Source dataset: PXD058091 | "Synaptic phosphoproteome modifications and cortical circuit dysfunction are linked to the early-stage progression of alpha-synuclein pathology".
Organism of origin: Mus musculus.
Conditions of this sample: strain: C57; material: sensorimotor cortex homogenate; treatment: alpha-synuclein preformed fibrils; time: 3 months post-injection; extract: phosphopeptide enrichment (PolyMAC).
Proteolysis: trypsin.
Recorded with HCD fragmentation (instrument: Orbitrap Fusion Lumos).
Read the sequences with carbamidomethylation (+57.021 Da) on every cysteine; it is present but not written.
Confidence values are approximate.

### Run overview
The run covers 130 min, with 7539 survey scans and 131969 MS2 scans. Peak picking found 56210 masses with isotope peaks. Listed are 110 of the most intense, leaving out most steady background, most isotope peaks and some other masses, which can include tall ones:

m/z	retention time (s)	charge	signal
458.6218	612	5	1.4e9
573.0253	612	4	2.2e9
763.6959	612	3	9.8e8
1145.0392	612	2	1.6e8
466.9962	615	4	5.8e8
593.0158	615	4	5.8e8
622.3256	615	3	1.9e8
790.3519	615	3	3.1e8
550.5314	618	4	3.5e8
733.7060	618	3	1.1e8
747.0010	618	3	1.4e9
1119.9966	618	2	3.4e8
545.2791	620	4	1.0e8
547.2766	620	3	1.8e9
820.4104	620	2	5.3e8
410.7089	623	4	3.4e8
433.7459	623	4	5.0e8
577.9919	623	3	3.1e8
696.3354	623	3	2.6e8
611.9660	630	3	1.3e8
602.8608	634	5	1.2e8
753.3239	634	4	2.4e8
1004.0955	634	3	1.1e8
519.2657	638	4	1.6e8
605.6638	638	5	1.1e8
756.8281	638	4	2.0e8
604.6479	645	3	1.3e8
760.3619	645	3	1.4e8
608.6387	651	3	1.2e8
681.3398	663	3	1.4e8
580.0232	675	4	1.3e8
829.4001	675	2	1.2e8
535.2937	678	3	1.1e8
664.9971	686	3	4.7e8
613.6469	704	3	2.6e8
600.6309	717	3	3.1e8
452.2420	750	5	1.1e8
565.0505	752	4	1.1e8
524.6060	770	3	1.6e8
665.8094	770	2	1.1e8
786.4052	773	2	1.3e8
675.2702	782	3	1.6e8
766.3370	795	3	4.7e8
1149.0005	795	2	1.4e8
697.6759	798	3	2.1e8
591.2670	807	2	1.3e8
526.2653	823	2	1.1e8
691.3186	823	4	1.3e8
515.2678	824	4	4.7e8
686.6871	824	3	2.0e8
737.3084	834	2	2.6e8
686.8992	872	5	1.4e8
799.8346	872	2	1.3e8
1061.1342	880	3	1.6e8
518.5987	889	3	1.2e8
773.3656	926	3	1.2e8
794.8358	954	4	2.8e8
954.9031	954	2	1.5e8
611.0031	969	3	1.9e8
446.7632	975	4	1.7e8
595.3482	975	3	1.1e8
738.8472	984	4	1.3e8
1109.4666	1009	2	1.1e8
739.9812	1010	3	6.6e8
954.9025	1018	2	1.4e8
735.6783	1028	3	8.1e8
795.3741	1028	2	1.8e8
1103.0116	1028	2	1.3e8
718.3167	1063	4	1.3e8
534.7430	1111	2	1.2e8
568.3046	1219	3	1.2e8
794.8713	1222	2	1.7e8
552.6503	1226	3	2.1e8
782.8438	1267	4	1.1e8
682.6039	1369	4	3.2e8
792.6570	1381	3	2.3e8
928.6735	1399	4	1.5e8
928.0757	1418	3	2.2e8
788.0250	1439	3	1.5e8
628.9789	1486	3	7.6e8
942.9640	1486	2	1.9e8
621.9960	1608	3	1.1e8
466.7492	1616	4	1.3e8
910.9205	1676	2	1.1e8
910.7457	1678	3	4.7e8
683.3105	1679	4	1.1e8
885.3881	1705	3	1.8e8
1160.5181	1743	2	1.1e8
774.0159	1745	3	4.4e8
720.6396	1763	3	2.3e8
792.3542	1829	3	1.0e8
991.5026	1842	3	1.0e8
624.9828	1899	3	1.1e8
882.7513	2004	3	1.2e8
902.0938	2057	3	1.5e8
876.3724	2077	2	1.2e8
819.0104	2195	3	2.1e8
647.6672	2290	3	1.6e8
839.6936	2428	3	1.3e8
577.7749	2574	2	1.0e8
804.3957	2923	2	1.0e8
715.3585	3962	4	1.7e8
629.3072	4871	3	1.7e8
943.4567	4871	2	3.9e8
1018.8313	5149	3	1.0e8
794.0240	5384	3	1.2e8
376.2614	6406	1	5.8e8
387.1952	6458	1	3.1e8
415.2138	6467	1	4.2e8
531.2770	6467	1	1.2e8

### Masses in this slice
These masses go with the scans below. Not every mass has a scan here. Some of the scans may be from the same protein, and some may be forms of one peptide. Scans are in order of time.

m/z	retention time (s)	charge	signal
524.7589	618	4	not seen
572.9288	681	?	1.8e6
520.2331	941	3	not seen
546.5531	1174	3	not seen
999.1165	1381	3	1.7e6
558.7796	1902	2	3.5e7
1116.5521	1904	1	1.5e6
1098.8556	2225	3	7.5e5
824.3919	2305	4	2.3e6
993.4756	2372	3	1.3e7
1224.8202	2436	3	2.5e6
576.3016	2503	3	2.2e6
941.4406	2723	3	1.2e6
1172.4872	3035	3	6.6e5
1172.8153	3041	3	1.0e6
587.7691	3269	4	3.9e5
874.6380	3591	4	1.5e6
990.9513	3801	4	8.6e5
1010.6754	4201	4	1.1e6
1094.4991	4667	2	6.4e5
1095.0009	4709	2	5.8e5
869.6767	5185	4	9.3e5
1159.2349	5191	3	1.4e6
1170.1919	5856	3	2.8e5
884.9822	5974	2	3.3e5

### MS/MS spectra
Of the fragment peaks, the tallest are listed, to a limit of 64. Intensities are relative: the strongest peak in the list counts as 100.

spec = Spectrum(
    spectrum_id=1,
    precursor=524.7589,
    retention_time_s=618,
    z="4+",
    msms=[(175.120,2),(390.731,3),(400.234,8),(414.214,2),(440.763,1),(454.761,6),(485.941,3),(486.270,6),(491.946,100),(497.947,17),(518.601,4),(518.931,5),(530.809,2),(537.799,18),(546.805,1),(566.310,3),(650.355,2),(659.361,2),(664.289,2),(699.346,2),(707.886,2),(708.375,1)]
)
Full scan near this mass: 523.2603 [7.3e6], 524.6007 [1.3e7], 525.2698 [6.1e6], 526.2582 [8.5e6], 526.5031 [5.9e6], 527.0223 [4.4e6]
Best hit: AAFLT(+79.97)GRYPPRSGMAAHGR
ID confidence: unlikely, 20%
Not ruled out: AAFLTGRYPPRS(+79.97)GMAAHGR (unlikely, 15%)
The peaks do not settle the modification site.
From: Steryl-sulfatase (Sts, P50427), if the peptide is right
Matched peaks (best match):
y1 175.120
y7 699.346
b5-H3PO4 486.270
b12-H3PO4^2 650.355

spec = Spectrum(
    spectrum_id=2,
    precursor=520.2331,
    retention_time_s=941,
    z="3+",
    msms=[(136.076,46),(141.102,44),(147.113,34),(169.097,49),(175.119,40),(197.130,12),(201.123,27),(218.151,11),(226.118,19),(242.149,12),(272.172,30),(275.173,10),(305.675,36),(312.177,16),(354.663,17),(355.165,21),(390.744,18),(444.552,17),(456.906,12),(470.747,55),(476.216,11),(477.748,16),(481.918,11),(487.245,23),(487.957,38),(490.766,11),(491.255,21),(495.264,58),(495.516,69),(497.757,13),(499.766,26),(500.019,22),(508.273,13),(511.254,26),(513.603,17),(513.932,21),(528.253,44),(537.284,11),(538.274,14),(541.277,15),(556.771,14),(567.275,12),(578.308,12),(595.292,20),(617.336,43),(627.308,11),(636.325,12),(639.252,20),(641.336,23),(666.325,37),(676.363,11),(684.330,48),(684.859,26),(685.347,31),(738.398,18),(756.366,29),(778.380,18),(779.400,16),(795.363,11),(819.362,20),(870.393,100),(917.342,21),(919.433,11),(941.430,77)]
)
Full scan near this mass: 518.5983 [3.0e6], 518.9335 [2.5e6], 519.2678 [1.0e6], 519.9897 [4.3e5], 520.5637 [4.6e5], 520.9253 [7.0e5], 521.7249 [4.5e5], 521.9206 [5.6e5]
Best hit: RES(+79.97)SVYDISEHR with an M+1 precursor
ID confidence: possible, 50%
Not ruled out: RESS(+79.97)VYDISEHR with an M+1 precursor (possible, 40%)
The peaks do not settle the modification site.
From: Glutamate receptor ionotropic, NMDA 2B (Grin2b, Q01097)
Matched peaks (best match):
y1 175.119
y2 312.177
y4 528.253
y5 641.336
y6 756.366
y7 919.433
b5 639.252
b7 917.342
b5-H3PO4 541.277
b7-H3PO4 819.362
imm(Y) 136.076

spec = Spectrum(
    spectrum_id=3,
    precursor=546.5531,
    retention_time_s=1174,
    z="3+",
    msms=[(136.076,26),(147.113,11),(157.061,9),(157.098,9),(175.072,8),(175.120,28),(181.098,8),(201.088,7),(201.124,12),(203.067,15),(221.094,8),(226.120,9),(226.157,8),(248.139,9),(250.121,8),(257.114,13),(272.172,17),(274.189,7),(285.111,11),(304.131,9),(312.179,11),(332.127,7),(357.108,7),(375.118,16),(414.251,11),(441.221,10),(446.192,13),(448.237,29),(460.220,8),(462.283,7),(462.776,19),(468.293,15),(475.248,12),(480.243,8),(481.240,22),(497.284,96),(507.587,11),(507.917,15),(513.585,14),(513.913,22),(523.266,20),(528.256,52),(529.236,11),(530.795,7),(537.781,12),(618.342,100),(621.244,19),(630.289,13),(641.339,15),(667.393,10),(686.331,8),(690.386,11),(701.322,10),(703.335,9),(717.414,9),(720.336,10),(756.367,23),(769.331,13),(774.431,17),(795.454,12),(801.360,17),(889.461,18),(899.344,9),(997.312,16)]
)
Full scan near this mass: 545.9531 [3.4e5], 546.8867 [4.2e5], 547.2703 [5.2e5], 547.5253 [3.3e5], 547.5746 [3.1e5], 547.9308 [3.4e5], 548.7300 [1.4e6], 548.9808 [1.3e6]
Best hit: RES(+79.97)S(+79.97)VYDISEHR
ID confidence: confident, 98%
From: Glutamate receptor ionotropic, NMDA 2B (Grin2b, Q01097)
Matched peaks:
y1 175.120
y2 312.179
y3 441.221
y4 528.256
y5 641.339
y6 756.367
y7^2 460.220
b7 997.312
b5-H3PO4 621.244
imm(Y) 136.076
Apparently also in the isolation window: SDDGVAVICR/2 at m/z 546.26, with b2 203.067, b4 375.118, y3 448.237, y5 618.342, y6 717.414, y7 774.431, y8 889.461

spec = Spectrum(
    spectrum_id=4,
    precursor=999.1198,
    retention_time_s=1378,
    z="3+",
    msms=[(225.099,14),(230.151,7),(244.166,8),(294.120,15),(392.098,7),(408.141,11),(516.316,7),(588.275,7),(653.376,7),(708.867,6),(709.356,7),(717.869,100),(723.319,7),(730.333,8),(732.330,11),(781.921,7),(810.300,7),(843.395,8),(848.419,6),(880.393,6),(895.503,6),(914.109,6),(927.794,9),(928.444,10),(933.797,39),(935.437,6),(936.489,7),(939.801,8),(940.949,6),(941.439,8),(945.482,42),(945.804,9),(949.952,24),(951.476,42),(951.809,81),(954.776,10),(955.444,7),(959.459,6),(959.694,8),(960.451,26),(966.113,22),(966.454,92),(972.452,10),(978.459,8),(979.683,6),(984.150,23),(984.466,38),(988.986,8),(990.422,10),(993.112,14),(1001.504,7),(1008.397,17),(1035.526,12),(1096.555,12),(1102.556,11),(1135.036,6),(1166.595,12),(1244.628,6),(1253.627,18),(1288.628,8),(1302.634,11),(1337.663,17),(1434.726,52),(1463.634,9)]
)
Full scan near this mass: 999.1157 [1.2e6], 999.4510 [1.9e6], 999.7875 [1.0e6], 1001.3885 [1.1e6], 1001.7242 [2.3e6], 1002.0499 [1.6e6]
Best hit: SHS(+79.97)PTHTPT(+79.97)PETKPPTEDELHQQIK
ID confidence: likely, 75%
Not ruled out: S(+79.97)HSPTHTPT(+79.97)PETKPPTEDELHQQIK (unlikely, 5%)
The peaks do not settle the modification site.
From: Regulator of G-protein signaling 7 (Rgs7, O54829), if the peptide is right
Matched peaks (best match):
y4 516.316
y5 653.376
y7 895.503
y11 1337.663
y12 1434.726
y12^2 717.869
y13^2 781.921
y16^2 945.482
y19^2 1135.036
y22^2 1302.634
b2 225.099
b3 392.098
y12-H2O^2 708.867
y12-NH3^2 709.356
y16-H2O^2 936.489
y18-H3PO4^2 1035.526
y22-H3PO4^2 1253.627
b3-H3PO4 294.120
b7-H3PO4 730.333
b7-H2O 810.300
b9-H3PO4 1008.397
b13-H3PO4 1463.634
b13-H3PO4^2 732.330
precursor-H3PO4^3 966.454
precursor-H2O^3 993.112
internal-TK 230.151

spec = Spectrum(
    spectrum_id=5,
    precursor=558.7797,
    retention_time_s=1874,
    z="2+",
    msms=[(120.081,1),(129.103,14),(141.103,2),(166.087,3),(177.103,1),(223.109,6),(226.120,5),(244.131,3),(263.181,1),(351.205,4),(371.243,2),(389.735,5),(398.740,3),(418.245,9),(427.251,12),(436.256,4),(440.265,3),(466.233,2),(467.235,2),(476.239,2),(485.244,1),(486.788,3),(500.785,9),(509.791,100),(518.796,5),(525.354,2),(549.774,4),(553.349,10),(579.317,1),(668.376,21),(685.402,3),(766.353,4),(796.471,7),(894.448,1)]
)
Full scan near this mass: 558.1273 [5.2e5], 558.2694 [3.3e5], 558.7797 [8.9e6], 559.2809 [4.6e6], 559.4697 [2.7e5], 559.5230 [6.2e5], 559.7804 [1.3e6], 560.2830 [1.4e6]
Best hit: RTLS(+79.97)IDKGF
ID confidence: probable, 95%
From: ATP-dependent 6-phosphofructokinase, liver type (Pfkl, P12382)
Matched peaks:
y1 166.087
y2 223.109
y3 351.205
y4 466.233
y5 579.317
b3 371.243
b6 766.353
b7 894.448
b8^2 476.239
b4-H3PO4 440.265
b5-H3PO4 553.349
b6-H3PO4 668.376
b7-H3PO4 796.471
b7-H3PO4^2 398.740
b8-H3PO4^2 427.251
b8-H2O^2 467.235
precursor-H3PO4^2 509.791
precursor-H2O^2 549.774
internal-DK 244.131
imm(F) 120.081

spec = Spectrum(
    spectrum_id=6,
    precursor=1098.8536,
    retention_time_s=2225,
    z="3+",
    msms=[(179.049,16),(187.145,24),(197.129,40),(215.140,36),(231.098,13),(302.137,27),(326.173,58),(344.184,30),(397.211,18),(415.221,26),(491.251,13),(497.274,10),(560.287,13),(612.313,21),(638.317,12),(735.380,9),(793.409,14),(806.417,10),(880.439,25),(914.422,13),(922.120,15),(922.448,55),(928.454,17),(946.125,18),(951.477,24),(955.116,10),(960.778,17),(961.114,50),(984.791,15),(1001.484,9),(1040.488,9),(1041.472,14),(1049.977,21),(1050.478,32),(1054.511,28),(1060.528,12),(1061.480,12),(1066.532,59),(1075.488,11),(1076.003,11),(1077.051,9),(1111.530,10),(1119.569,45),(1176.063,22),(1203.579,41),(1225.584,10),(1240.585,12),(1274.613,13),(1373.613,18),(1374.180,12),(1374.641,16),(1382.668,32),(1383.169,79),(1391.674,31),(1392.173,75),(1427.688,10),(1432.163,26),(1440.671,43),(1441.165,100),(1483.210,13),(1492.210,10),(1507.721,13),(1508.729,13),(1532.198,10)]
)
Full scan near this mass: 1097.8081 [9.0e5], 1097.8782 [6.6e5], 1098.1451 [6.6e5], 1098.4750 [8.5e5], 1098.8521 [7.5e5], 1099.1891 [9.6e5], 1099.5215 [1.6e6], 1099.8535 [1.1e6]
Best hit: LTEAPSCSVSISHVGPIADSS(+79.97)PAASSSKSQEK
ID confidence: likely, 75%
Not ruled out: LTEAPSCSVSISHVGPIADS(+79.97)SPAASSSKSQEK (unlikely, 10%)
The peaks do not settle the modification site.
From: PHD finger protein 24 (Phf24, Q80TL4)
Matched peaks (best match):
y4 491.251
y7 793.409
y7^2 397.211
y8 880.439
y9 951.477
y11 1119.569
y11^2 560.287
y13 1373.613
y21^2 1075.488
y28^2 1440.671
b2 215.140
b3 344.184
b4 415.221
y13-H3PO4^2 638.317
y28-H3PO4^2 1391.674
y28-NH3^2 1432.163
y30-NH3^2 1532.198
b2-H2O 197.129
b3-H2O 326.173
b15-H2O 1507.721
a2 187.145
internal-TEA 302.137
y28-H3PO4^2+i 1392.173
y28^2+i 1441.165
b15-H2O+i 1508.729

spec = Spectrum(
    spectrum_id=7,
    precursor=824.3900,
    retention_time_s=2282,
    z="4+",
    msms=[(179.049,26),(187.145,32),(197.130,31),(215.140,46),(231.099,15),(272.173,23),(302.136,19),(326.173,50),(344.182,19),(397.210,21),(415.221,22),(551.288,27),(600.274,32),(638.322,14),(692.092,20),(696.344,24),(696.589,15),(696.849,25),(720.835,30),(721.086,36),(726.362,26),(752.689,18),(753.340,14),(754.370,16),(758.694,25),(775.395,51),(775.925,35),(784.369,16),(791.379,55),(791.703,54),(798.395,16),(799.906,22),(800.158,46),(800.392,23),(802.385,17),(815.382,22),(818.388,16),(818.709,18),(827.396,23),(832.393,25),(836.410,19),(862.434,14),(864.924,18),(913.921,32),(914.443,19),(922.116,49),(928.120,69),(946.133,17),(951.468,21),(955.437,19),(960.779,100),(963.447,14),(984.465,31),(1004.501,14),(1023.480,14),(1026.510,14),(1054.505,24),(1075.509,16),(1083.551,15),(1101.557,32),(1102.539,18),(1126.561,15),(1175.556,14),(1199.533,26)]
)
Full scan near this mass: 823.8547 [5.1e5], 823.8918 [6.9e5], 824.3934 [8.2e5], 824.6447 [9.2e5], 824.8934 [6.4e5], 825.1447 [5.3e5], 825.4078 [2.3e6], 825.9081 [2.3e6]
Best hit: LTEAPSCSVSISHVGPIADSSPAASSSKS(+79.97)QEK
ID confidence: possible, 40%
Not ruled out: LTEAPSCSVSISHVGPIADSSPAASSS(+79.97)KSQEK (unlikely, 35%); LTEAPSCSVSISHVGPIADSSPAASS(+79.97)SKSQEK (unlikely, 15%)
The peaks do not settle the modification site.
From: PHD finger protein 24 (Phf24, Q80TL4)
Matched peaks (best match):
y11 1199.533
y11^2 600.274
y18^2 913.921
y19^2 963.447
y21^2 1075.509
y23^2 1175.556
y28^3 960.779
y29^3 984.465
b2 215.140
b3 344.182
b4 415.221
y7-H3PO4 775.395
y8-H3PO4 862.434
y10-H3PO4 1004.501
y11-H3PO4 1101.557
y11-H3PO4^2 551.288
y13-H3PO4^2 638.322
y17-H3PO4^2 836.410
y18-H3PO4^2 864.924
y20-NH3^2 1023.480
y21-H3PO4^2 1026.510
y23-H3PO4^2 1126.561
b2-H2O 197.130
b3-H2O 326.173
b4-H2O 397.210
b15-H2O^2 754.370
a2 187.145
precursor-H3PO4^4 799.906
internal-TE 231.099
internal-TEA 302.136
precursor-H3PO4^4+i 800.158

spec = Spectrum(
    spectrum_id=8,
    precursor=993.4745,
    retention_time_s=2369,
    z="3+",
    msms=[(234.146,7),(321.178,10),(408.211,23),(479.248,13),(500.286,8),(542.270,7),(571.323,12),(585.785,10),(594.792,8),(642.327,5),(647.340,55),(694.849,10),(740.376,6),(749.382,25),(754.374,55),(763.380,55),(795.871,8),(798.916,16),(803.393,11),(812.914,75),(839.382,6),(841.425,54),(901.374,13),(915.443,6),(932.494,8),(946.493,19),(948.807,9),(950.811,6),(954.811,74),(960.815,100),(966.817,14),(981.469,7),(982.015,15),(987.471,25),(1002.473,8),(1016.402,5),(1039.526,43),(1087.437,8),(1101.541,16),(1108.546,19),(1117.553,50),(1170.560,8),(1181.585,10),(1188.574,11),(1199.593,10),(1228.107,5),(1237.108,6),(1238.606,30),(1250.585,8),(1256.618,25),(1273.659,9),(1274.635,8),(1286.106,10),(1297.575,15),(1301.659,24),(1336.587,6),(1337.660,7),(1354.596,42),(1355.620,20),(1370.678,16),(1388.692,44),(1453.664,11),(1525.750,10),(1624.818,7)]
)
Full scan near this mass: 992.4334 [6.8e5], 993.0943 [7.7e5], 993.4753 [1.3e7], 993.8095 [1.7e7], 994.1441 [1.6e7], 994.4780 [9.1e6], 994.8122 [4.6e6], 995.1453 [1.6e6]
Best hit: RLTEAPSCSVSISHVGPIADSS(+79.97)PAASSSK
ID confidence: probable, 85%
Not ruled out: RLTEAPSCSVSISHVGPIADS(+79.97)SPAASSSK (unlikely, 10%)
The peaks do not settle the modification site.
From: PHD finger protein 24 (Phf24, Q80TL4)
Matched peaks (best match):
y2 234.146
y3 321.178
y4 408.211
y5 479.248
y7 647.340
y9 901.374
y10 1016.402
y11 1087.437
y13 1297.575
y14 1354.596
y15 1453.664
y16^2 795.871
y17^2 839.382
b4 500.286
b5 571.323
b8 915.443
b9 1002.473
b10 1101.541
b11 1188.574
b11^2 594.792
b12 1301.659
b13 1388.692
b13^2 694.849
b14 1525.750
b14^2 763.380
b15 1624.818
b15^2 812.914
b16^2 841.425
b18^2 946.493
b19^2 982.015
b20^2 1039.526
b24^2 1250.585
b25^2 1286.106
y9-H3PO4 803.393
y13-H3PO4 1199.593
y14-H3PO4 1256.618
y14-H2O 1336.587
b10-H2O^2 542.270
b11-H2O 1170.560
b11-H2O^2 585.785
b12-H2O^2 642.327
b13-H2O 1370.678
b14-H2O^2 754.374
b22-H3PO4^2 1117.553
b25-H3PO4^2 1237.108
a12 1273.659
precursor-H3PO4^3 960.815
precursor-H2O^3 987.471

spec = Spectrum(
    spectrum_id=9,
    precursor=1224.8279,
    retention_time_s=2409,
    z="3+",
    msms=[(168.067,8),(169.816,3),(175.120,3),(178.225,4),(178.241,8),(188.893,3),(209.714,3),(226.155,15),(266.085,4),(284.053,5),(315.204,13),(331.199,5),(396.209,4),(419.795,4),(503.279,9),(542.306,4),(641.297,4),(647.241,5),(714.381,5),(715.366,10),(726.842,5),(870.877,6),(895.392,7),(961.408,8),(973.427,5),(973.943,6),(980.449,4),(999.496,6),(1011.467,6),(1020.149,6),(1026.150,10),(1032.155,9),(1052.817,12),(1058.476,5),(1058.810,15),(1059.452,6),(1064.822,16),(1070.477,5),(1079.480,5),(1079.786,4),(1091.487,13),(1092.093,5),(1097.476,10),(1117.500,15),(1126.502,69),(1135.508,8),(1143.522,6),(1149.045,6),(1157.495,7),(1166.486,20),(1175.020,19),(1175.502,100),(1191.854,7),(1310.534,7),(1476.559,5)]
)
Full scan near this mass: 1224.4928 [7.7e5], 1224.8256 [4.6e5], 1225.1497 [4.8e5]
Best hit: no confident match

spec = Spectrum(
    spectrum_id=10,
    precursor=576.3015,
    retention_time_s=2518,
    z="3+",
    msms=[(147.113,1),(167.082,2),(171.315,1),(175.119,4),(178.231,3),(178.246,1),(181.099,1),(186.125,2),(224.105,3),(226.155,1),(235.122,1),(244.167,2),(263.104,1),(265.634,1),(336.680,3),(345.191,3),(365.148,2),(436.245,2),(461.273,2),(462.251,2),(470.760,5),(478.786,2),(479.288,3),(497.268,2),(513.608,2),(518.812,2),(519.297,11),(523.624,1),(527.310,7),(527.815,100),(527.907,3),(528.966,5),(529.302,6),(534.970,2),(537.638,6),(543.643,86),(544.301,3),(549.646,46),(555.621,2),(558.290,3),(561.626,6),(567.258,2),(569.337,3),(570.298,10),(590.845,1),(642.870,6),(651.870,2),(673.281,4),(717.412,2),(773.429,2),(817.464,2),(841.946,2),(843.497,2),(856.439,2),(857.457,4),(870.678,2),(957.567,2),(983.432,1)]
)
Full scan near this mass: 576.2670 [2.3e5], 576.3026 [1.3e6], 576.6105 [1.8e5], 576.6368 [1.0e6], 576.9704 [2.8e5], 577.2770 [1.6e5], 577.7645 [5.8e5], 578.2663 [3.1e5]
Best hit: TSRFT(+79.97)PPAFIRPTR
ID confidence: probable, 90%
From: PHD finger protein 24 (Phf24, Q80TL4)
Matched peaks:
y1 175.119
y8 957.567
y8^2 479.288
y9^2 527.815
y12^3 513.608
b3 345.191
b5 673.281
y7-NH3 843.497
y9-H2O^2 518.812
y9-NH3^2 519.297
y10-H3PO4^2 569.337
y11-H3PO4^2 642.870
b6-H3PO4^2 336.680
precursor-H3PO4^3 543.643
precursor-H2O^3 570.298

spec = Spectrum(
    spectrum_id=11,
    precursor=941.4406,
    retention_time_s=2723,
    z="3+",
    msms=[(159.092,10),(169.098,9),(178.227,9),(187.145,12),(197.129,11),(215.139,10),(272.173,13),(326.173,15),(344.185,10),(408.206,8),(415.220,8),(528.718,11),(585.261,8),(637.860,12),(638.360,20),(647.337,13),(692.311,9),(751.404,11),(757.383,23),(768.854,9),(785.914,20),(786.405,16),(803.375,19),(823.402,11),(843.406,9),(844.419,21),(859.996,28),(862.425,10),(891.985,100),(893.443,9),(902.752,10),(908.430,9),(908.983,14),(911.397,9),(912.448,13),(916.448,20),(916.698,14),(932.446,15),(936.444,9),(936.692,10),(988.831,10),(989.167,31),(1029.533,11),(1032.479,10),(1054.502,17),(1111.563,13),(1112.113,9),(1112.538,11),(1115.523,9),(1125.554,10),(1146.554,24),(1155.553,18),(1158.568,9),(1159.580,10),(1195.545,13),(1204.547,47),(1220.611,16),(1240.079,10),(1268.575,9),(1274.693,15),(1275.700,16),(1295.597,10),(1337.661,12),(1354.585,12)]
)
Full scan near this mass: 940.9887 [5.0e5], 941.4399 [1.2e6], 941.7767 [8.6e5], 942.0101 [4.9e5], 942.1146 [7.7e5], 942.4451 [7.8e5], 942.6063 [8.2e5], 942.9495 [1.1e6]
Best hit: LTEAPSCSVSISHVGPIADSS(+79.97)PAASSSK
ID confidence: possible, 40%
Not ruled out: LTEAPSCSVSISHVGPIADS(+79.97)SPAASSSK (unlikely, 20%); LTEAPSCSVSIS(+79.97)HVGPIADSSPAASSSK (unlikely, 15%); LTEAPSCSVS(+79.97)ISHVGPIADSSPAASSSK (unlikely, 10%)
The peaks do not settle the modification site.
From: PHD finger protein 24 (Phf24, Q80TL4), if the peptide is right
Matched peaks (best match):
y4 408.206
y7 647.337
y14 1354.585
y24^2 1204.547
y25^2 1240.079
b2 215.139
b3 344.185
b4 415.220
b10 1032.479
y9-H3PO4 803.375
y24-H3PO4^2 1155.553
y24-H2O^2 1195.545
y26-H2O^2 1295.597
b2-H2O 197.129
b3-H2O 326.173
a2 187.145

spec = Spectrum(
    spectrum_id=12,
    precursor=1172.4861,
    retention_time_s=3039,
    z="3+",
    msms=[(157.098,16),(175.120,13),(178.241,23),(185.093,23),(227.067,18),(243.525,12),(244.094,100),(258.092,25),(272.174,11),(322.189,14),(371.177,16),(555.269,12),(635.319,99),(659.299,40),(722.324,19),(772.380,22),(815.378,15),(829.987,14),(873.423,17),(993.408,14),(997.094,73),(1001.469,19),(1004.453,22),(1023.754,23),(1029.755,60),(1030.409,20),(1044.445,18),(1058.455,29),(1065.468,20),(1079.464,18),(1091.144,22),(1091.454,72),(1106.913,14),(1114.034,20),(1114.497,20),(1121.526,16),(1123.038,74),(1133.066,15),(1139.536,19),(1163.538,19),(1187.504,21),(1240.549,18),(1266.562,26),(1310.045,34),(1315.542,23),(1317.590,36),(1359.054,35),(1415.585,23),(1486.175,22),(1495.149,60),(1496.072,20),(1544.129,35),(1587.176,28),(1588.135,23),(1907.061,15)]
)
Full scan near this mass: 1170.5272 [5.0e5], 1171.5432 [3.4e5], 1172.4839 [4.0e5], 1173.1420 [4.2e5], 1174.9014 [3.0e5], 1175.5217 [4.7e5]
Best hit: DQPSPCLSSAEDSGVEEGQGS(+79.97)PSEMTHPSEFR with an M+1 precursor
ID confidence: probable, 90%
From: Pleckstrin homology domain-containing family M member 2 (Plekhm2, Q80TQ5)
Matched peaks:
y1 175.120
y2 322.189
y5 635.319
y6 772.380
y7 873.423
y8 1004.453
y11 1317.590
y11^2 659.299
y24^2 1315.542
y25^2 1359.054
y26^2 1415.585
y28^2 1544.129
b2 244.094
y13-H3PO4^2 722.324
y20-H3PO4^2 1065.468
y22-H3PO4^2 1187.504
y24-H3PO4^2 1266.562
y25-H3PO4^2 1310.045
y28-H3PO4^2 1495.149
y30-H3PO4^2 1587.176
b2-NH3 227.067
b30-H2O^2 1588.135
internal-GV 157.098
internal-PS 185.093
internal-PC 258.092
internal-PCL 371.177

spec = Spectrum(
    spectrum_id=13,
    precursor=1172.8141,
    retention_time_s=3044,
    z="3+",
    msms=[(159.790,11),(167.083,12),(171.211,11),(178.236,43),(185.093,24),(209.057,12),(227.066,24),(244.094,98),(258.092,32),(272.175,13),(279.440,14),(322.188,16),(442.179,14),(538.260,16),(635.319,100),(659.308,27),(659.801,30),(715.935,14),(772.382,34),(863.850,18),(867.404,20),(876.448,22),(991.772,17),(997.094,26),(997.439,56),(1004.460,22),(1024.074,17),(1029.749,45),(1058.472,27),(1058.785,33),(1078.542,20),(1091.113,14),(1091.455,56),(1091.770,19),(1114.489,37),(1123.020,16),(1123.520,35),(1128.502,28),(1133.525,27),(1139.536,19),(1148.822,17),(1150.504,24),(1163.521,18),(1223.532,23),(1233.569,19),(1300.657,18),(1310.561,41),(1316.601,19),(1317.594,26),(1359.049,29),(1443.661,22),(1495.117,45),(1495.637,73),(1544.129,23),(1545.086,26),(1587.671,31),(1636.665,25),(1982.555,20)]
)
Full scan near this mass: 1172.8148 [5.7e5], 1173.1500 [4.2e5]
Best hit: DQPSPCLSSAEDSGVEEGQGS(+79.97)PSEMTHPSEFR with an M+2 precursor
ID confidence: probable, 85%
From: Pleckstrin homology domain-containing family M member 2 (Plekhm2, Q80TQ5)
Matched peaks:
y2 322.188
y4 538.260
y5 635.319
y6 772.382
y8 1004.460
y9 1133.525
y11 1317.594
y11^2 659.308
y15^2 863.850
y25^2 1359.049
y28^2 1544.129
y29^2 1587.671
y30^3 1091.113
b2 244.094
y13-H3PO4 1443.661
y28-H3PO4^2 1495.117
b2-NH3 227.066
internal-PSPC 442.179
y30^3+i 1091.455

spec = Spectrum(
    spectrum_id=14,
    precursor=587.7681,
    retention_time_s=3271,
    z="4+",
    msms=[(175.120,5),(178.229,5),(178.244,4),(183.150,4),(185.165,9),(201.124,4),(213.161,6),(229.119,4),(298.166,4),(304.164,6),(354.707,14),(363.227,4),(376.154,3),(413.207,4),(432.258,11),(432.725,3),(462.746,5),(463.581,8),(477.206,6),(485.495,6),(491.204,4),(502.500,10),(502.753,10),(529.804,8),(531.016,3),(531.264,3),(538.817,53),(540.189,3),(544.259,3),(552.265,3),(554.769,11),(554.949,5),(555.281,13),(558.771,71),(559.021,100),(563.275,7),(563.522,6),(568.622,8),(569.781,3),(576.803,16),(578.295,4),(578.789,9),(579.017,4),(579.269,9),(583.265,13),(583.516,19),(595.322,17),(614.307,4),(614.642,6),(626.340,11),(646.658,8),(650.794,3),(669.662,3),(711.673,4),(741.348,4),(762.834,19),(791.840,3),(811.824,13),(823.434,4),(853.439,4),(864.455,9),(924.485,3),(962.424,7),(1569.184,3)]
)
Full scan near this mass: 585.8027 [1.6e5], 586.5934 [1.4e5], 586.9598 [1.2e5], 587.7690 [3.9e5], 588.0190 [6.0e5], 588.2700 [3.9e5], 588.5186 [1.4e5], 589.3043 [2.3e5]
Best hit: ENS(+79.97)PHWEHVDLTDIYKER
ID confidence: confident, 99%
From: Glutamate receptor ionotropic, NMDA 2B (Grin2b, Q01097)
Matched peaks:
y1 175.120
y2 304.164
y3 432.258
y4 595.322
y4^2 298.166
y5^2 354.707
y6 823.434
y7 924.485
y7^2 462.746
y9^2 576.803
y10^2 626.340
y11^3 463.581
y13^3 568.622
y14^3 614.307
y15^3 646.658
y4-NH3 578.295
b8-H2O^2 540.189
b13-H2O^2 811.824
precursor-H3PO4^4 563.275
precursor-H2O^4 583.265
precursor-NH3^4 583.516
precursor-H3PO4^4+i 563.522
y14^3+i 614.642

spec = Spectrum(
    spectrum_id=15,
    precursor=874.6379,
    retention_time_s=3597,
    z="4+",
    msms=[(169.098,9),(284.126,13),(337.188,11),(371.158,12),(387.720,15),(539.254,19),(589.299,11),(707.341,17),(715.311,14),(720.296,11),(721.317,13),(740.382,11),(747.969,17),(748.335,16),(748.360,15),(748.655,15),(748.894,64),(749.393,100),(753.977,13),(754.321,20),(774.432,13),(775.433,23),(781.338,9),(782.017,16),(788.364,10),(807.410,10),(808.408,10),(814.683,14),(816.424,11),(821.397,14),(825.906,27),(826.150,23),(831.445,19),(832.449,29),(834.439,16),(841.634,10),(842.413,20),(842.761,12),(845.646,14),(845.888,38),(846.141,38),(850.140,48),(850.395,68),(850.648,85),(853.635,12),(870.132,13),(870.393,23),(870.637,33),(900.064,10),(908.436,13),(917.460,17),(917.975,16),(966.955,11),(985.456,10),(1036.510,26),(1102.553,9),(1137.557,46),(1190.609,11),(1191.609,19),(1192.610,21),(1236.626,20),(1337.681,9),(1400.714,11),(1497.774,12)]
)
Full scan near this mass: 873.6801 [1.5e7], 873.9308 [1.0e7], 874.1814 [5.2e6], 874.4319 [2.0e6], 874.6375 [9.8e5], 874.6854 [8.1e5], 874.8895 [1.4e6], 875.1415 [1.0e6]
Best hit: YS(+79.97)GHDDLIRSDVS(+79.97)DISTHTVTYGNIEGNAAK
ID confidence: unlikely, 20%
Not ruled out: YS(+79.97)GHDDLIRS(+79.97)DVSDISTHTVTYGNIEGNAAK (unlikely, 15%); YSGHDDLIRS(+79.97)DVS(+79.97)DISTHTVTYGNIEGNAAK (unlikely, 10%)
The peaks do not settle the modification site.
From: Glutamate receptor ionotropic, NMDA 2B (Grin2b, Q01097), if the peptide is right
Matched peaks (best match):
y6 589.299
y8 816.424
y10 1036.510
y11 1137.557
y12 1236.626
y13 1337.681
b18^3 720.296
b19^3 753.977
b13-H3PO4^2 754.321
precursor-H3PO4^4 850.140
precursor-H2O^4 870.132
precursor-NH3^4 870.393
precursor-H3PO4^4+i 850.395
precursor-H3PO4^4+2i 850.648
precursor-NH3^4+i 870.637

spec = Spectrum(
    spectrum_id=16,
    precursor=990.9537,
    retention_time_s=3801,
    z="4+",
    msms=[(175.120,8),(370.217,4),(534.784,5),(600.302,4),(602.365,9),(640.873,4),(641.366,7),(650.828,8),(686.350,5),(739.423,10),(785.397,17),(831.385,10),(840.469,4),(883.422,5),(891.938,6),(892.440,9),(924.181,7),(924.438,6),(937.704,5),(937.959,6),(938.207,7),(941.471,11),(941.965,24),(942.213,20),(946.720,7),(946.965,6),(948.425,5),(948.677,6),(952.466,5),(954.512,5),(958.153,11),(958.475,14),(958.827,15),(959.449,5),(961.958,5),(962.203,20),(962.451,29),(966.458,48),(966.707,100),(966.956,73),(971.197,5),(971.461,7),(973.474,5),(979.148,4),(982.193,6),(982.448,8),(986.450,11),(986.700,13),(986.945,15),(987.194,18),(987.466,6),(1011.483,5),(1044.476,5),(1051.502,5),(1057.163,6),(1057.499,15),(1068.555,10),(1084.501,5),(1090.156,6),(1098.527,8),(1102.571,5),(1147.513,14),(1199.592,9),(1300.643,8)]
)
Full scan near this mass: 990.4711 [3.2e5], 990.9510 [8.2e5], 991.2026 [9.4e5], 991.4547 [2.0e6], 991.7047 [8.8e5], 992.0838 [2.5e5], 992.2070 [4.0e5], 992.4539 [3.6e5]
Best hit: GIYSCIHGVAIEERQS(+79.97)VMNS(+79.97)PTATMNNTHSNILR
ID confidence: likely, 80%
Not ruled out: GIYS(+79.97)CIHGVAIEERQSVMNS(+79.97)PTATMNNTHSNILR (unlikely, 10%)
The peaks do not settle the modification site.
From: Glutamate receptor ionotropic, NMDA 2B (Grin2b, Q01097)
Matched peaks (best match):
y1 175.120
y5 602.365
y6 739.423
y6^2 370.217
y7 840.469
y8 954.512
y9 1068.555
y9^2 534.784
y10 1199.592
y10^2 600.302
y12^2 686.350
y14^2 785.397
y32^4 948.425
b7 831.385
b9 987.466
b12 1300.643
b12^2 650.828
y17-H2O^2 982.448
b16-H3PO4^2 891.938
b17-H3PO4^2 941.471
b20-H3PO4^2 1147.513
precursor-H3PO4^4 966.458
precursor-H2O^4 986.450
precursor-NH3^4 986.700
b16-H3PO4^2+i 892.440
b17-H3PO4^2+i 941.965
y32^4+i 948.677
precursor-H3PO4^4+i 966.707
precursor-H3PO4^4+2i 966.956
precursor-NH3^4+i 986.945
precursor-NH3^4+2i 987.194

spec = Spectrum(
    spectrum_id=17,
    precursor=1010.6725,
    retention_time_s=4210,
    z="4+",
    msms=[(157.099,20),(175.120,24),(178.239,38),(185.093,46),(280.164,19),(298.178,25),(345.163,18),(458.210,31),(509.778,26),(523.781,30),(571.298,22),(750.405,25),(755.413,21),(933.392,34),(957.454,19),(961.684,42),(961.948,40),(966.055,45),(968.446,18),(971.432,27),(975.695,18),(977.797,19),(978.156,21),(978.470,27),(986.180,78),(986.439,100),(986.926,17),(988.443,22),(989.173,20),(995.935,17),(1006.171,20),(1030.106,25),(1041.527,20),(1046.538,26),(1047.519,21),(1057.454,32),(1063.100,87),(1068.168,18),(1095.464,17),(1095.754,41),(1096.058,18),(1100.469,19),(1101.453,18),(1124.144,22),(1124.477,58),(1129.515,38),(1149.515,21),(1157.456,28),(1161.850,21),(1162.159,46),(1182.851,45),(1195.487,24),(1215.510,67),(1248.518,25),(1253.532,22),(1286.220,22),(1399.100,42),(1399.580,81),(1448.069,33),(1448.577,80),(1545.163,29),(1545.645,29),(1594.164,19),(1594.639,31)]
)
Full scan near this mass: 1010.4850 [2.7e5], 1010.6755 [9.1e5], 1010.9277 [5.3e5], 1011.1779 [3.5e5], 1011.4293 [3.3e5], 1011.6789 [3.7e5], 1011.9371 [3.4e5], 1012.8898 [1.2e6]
Best hit: SPLCLALPGHPGALEGRPEEDEDTEDS(+79.97)EES(+79.97)DEELR with an M+1 precursor
ID confidence: possible, 45%
Not ruled out: SPLCLALPGHPGALEGRPEEDEDT(+79.97)EDSEES(+79.97)DEELR with an M+1 precursor (unlikely, 10%); SPLCLALPGHPGALEGRPEEDEDT(+79.97)EDS(+79.97)EESDEELR with an M+1 precursor (unlikely, 5%)
The peaks do not settle the modification site.
From: Serine/threonine-protein kinase LMTK1 (Aatk, Q80YE4), if the peptide is right
Matched peaks (best match):
y1 175.120
b2 185.093
b3 298.178
b4 458.210
b5 571.298
b7 755.413
b10 1046.538
b10^2 523.781
b20^2 1041.527
y25-H3PO4^2 1448.069
b3-H2O 280.164
a2 157.099
precursor-NH3^4 1006.171
y25-H3PO4^2+i 1448.577

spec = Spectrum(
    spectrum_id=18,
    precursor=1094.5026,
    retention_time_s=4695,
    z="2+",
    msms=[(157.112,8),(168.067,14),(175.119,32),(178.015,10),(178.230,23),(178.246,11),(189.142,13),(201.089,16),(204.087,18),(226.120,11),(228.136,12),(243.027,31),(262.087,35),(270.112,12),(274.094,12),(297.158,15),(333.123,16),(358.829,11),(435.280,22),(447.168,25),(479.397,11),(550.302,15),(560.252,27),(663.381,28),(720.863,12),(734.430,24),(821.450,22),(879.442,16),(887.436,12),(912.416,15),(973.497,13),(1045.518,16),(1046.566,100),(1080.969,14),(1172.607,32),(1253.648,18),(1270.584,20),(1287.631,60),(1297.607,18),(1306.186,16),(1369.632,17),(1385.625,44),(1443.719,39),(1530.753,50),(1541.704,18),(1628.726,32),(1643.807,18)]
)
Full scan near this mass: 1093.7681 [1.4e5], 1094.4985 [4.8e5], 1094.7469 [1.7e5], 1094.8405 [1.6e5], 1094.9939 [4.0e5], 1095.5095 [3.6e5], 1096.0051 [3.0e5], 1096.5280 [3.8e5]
Best hit: NM(+15.99)ANLSGVN(+0.98)GS(+79.97)PQSALDFIR
ID confidence: probable, 90%
From: Glutamate receptor ionotropic, NMDA 2B (Grin2b, Q01097)
Matched peaks:
y1 175.119
y3 435.280
y4 550.302
y5 663.381
y6 734.430
y7 821.450
y9 1046.566
y11 1270.584
y12 1385.625
y14 1541.704
y15 1628.726
b2 262.087
b3 333.123
b4 447.168
b5 560.252
y11-H3PO4 1172.607
y12-H3PO4 1287.631
y14-H3PO4 1443.719
y15-H3PO4 1530.753
y17-H3PO4^2 879.442
precursor-H3PO4^2 1045.518
internal-PQ 226.120
internal-NL 228.136

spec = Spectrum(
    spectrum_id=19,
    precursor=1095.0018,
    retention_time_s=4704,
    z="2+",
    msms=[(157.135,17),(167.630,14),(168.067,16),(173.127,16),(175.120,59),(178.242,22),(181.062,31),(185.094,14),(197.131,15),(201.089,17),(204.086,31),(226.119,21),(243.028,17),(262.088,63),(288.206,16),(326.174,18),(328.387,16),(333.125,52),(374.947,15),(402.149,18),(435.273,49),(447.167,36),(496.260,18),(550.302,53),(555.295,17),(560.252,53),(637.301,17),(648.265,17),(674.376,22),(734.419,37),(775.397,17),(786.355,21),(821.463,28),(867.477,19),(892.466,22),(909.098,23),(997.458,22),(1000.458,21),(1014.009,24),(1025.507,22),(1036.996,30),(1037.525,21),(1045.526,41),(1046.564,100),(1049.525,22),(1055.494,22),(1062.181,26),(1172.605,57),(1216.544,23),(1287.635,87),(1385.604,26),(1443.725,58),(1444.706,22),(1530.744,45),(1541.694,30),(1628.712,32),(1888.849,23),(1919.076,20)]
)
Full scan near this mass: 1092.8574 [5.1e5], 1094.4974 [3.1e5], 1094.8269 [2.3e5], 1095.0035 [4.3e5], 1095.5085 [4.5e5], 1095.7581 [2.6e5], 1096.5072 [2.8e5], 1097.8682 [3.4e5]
Best hit: NM(+15.99)ANLS(+79.97)GVN(+0.98)GSPQSALDFIR with an M+1 precursor
ID confidence: possible, 55%
Not ruled out: NM(+15.99)ANLSGVNGS(+79.97)PQSALDFIR with an M+2 precursor (unlikely, 35%)
From: Glutamate receptor ionotropic, NMDA 2B (Grin2b, Q01097)
Matched peaks (best match):
y1 175.120
y2 288.206
y3 435.273
y4 550.302
y6 734.419
y7 821.463
y9 1046.564
b2 262.088
b3 333.125
b4 447.167
b5 560.252
y11-H2O 1172.605
y12-H2O 1287.635
y14-H2O 1443.725
y14-NH3 1444.706
y15-H3PO4 1530.744
internal-SP 185.094
internal-PQ 226.119

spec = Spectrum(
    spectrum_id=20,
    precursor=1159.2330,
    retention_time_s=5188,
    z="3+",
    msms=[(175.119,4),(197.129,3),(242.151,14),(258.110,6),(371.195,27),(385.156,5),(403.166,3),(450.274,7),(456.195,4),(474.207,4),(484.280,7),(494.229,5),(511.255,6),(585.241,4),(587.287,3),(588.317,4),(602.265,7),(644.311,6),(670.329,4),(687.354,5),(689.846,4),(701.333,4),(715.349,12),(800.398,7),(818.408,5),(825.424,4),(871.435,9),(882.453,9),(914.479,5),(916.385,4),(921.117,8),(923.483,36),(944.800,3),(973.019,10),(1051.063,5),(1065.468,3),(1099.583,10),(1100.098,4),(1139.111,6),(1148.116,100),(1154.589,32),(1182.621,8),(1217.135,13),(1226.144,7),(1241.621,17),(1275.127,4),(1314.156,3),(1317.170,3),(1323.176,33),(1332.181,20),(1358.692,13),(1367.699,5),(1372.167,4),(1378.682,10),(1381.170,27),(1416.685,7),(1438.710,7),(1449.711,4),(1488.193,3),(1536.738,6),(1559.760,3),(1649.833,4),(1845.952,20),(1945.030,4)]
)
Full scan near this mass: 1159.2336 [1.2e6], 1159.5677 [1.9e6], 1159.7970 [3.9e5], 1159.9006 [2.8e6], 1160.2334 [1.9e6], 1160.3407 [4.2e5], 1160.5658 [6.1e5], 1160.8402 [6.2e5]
Best hit: LQELCAPDSS(+79.97)PPGVVPVLSAHSPSVGSEYFIR
ID confidence: probable, 95%
From: Serine/threonine-protein kinase LMTK1 (Aatk, Q80YE4)
Matched peaks:
y1 175.119
y7 871.435
y10 1154.589
y11 1241.621
y12 1378.682
y12^2 689.846
y13 1449.711
y14 1536.738
y15 1649.833
y15^2 825.424
y17 1845.952
y17^2 923.483
y18 1945.030
y18^2 973.019
y20^2 1051.063
y21^2 1099.583
y22^2 1148.116
y24^2 1275.127
y26^2 1381.170
y27^2 1416.685
b2 242.151
b3 371.195
b4 484.280
b5 644.311
b6 715.349
y17-H2O^2 914.479
y22-H2O^2 1139.111
y23-H3PO4^2 1182.621
y24-H3PO4^2 1226.144
y26-H3PO4^2 1332.181
y26-H2O^2 1372.167
y27-H3PO4^2 1367.699
y28-NH3^2 1488.193
a6 687.354
internal-VP 197.129
internal-QE 258.110
internal-ELC-H2O 385.156
internal-ELC 403.166
internal-PPGVV 450.274
internal-ELCA 474.207

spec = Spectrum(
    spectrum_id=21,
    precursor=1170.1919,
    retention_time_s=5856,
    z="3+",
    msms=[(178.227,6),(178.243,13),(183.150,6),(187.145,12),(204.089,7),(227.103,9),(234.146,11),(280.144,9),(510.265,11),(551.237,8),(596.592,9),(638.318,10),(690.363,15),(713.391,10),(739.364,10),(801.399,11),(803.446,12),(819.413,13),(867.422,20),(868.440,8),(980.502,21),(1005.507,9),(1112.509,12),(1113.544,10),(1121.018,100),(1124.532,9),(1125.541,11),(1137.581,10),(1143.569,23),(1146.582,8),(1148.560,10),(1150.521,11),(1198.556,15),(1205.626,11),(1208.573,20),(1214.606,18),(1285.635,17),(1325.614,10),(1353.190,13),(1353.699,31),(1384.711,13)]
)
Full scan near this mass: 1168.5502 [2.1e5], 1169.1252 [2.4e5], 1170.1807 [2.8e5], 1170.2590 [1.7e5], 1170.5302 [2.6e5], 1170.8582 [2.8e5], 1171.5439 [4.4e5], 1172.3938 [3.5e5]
Best hit: SPLTICFPEYPGS(+79.97)NTYEDAAAYIQTQFESK with an M+1 precursor
ID confidence: unlikely, 35%
Not ruled out: SPLTICFPEYPGSNT(+79.97)YEDAAAYIQTQFESK with an M+1 precursor (unlikely, 25%); SPLTICFPEYPGSNTY(+79.97)EDAAAYIQTQFESK with an M+1 precursor (unlikely, 20%); S(+79.97)PLTICFPEYPGSNTYEDAAAYIQTQFESK with an M+1 precursor (unlikely, 5%)
The peaks do not settle the modification site.
From: Guanine nucleotide-binding protein G(o) subunit alpha (Gnao1, P18872)
Matched peaks (best match):
y2 234.146
y4 510.265
y5 638.318
y6 739.364
y7 867.422
y8 980.502
y9 1143.569
y10 1214.606
y11 1285.635
b7 819.413
b10 1208.573
y9-H2O 1125.541
b7-H2O 801.399

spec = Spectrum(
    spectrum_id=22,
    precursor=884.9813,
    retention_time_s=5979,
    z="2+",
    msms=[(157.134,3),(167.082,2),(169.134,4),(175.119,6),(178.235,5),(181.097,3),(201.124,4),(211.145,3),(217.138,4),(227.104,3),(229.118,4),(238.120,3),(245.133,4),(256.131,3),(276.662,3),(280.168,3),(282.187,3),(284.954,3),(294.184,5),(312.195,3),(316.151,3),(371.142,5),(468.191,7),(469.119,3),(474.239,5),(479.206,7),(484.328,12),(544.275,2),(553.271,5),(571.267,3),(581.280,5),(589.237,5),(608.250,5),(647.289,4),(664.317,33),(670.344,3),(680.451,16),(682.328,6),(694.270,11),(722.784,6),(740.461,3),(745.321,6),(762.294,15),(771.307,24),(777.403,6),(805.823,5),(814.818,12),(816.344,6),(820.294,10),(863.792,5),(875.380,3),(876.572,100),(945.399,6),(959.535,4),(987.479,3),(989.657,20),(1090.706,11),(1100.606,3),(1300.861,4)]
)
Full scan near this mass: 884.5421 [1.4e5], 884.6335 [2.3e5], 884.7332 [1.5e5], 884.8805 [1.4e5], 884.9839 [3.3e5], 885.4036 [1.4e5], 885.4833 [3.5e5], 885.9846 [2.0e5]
Best hit: (+42.01)-MQS(+79.97)PLTIPVPVPVLR
ID confidence: confident, 99%
From: Gem-associated protein 7 (Gemin7, Q9CWY4)
Matched peaks:
y1 175.119
y4 484.328
y6 680.451
y8 876.572
y9 989.657
y10 1090.706
b3 469.119
b3-H3PO4 371.142
b4-H3PO4 468.191
b5-H3PO4 581.280
b6-H3PO4 682.328
b6-H2O 762.294
b7-H2O 875.380
internal-PL 211.145
internal-PVP 294.184
internal-PLT 312.195

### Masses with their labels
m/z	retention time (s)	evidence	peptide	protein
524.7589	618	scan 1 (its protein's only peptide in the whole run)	AAFLT(+79.97)GRYPPRSGMAAHGR (only a guess)	Sts, if the peptide is right (rests on one peptide)
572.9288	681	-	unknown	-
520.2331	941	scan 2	RES(+79.97)SVYDISEHR with an M+1 precursor (site uncertain)	Grin2b
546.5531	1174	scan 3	RES(+79.97)S(+79.97)VYDISEHR	Grin2b
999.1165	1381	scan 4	SHS(+79.97)PTHTPT(+79.97)PETKPPTEDELHQQIK (uncertain)	Rgs7, if the peptide is right
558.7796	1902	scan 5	RTLS(+79.97)IDKGF	Pfkl
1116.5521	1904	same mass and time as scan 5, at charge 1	RTLS(+79.97)IDKGF	Pfkl
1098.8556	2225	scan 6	LTEAPSCSVSISHVGPIADSS(+79.97)PAASSSKSQEK (site uncertain)	Phf24
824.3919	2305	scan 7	LTEAPSCSVSISHVGPIADSSPAASSSKS(+79.97)QEK (site uncertain)	Phf24
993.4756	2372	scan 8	RLTEAPSCSVSISHVGPIADSS(+79.97)PAASSSK (site uncertain)	Phf24
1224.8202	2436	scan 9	unknown	-
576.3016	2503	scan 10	TSRFT(+79.97)PPAFIRPTR	Phf24
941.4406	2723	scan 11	LTEAPSCSVSISHVGPIADSS(+79.97)PAASSSK (only a guess)	Phf24, if the peptide is right
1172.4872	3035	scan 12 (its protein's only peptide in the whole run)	DQPSPCLSSAEDSGVEEGQGS(+79.97)PSEMTHPSEFR with an M+1 precursor	Plekhm2 (rests on one peptide)
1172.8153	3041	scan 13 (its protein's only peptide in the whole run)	DQPSPCLSSAEDSGVEEGQGS(+79.97)PSEMTHPSEFR with an M+2 precursor	Plekhm2 (rests on one peptide)
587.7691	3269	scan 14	ENS(+79.97)PHWEHVDLTDIYKER	Grin2b
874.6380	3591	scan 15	YS(+79.97)GHDDLIRSDVS(+79.97)DISTHTVTYGNIEGNAAK (only a guess)	Grin2b, if the peptide is right
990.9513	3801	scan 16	GIYSCIHGVAIEERQS(+79.97)VMNS(+79.97)PTATMNNTHSNILR (site uncertain)	Grin2b
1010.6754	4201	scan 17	SPLCLALPGHPGALEGRPEEDEDTEDS(+79.97)EES(+79.97)DEELR with an M+1 precursor (only a guess)	Aatk, if the peptide is right
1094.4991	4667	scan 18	NM(+15.99)ANLSGVN(+0.98)GS(+79.97)PQSALDFIR	Grin2b
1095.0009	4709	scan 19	NM(+15.99)ANLS(+79.97)GVN(+0.98)GSPQSALDFIR with an M+1 precursor (modification uncertain)	Grin2b
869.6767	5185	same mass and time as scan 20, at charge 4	LQELCAPDSS(+79.97)PPGVVPVLSAHSPSVGSEYFIR	Aatk
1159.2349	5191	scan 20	LQELCAPDSS(+79.97)PPGVVPVLSAHSPSVGSEYFIR	Aatk
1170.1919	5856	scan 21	SPLTICFPEYPGS(+79.97)NTYEDAAAYIQTQFESK with an M+1 precursor (site uncertain)	Gnao1
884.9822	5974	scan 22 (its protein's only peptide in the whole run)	(+42.01)-MQS(+79.97)PLTIPVPVPVLR	Gemin7 (rests on one peptide)

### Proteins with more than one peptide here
- Scans 2, 3, 14, 16, 18 and 19: 4 peptides of Glutamate receptor ionotropic, NMDA 2B (Grin2b, Q01097). These scans cover residues 867-900, 907-938 and 1141-1158 of its 1482 residues. Scan 15 may belong here too.
- Scans 6, 7, 8 and 10: 3 peptides of PHD finger protein 24 (Phf24, Q80TL4). These scans cover residues 96-109 and 327-359 of its 400 residues. Scan 11 may belong here too.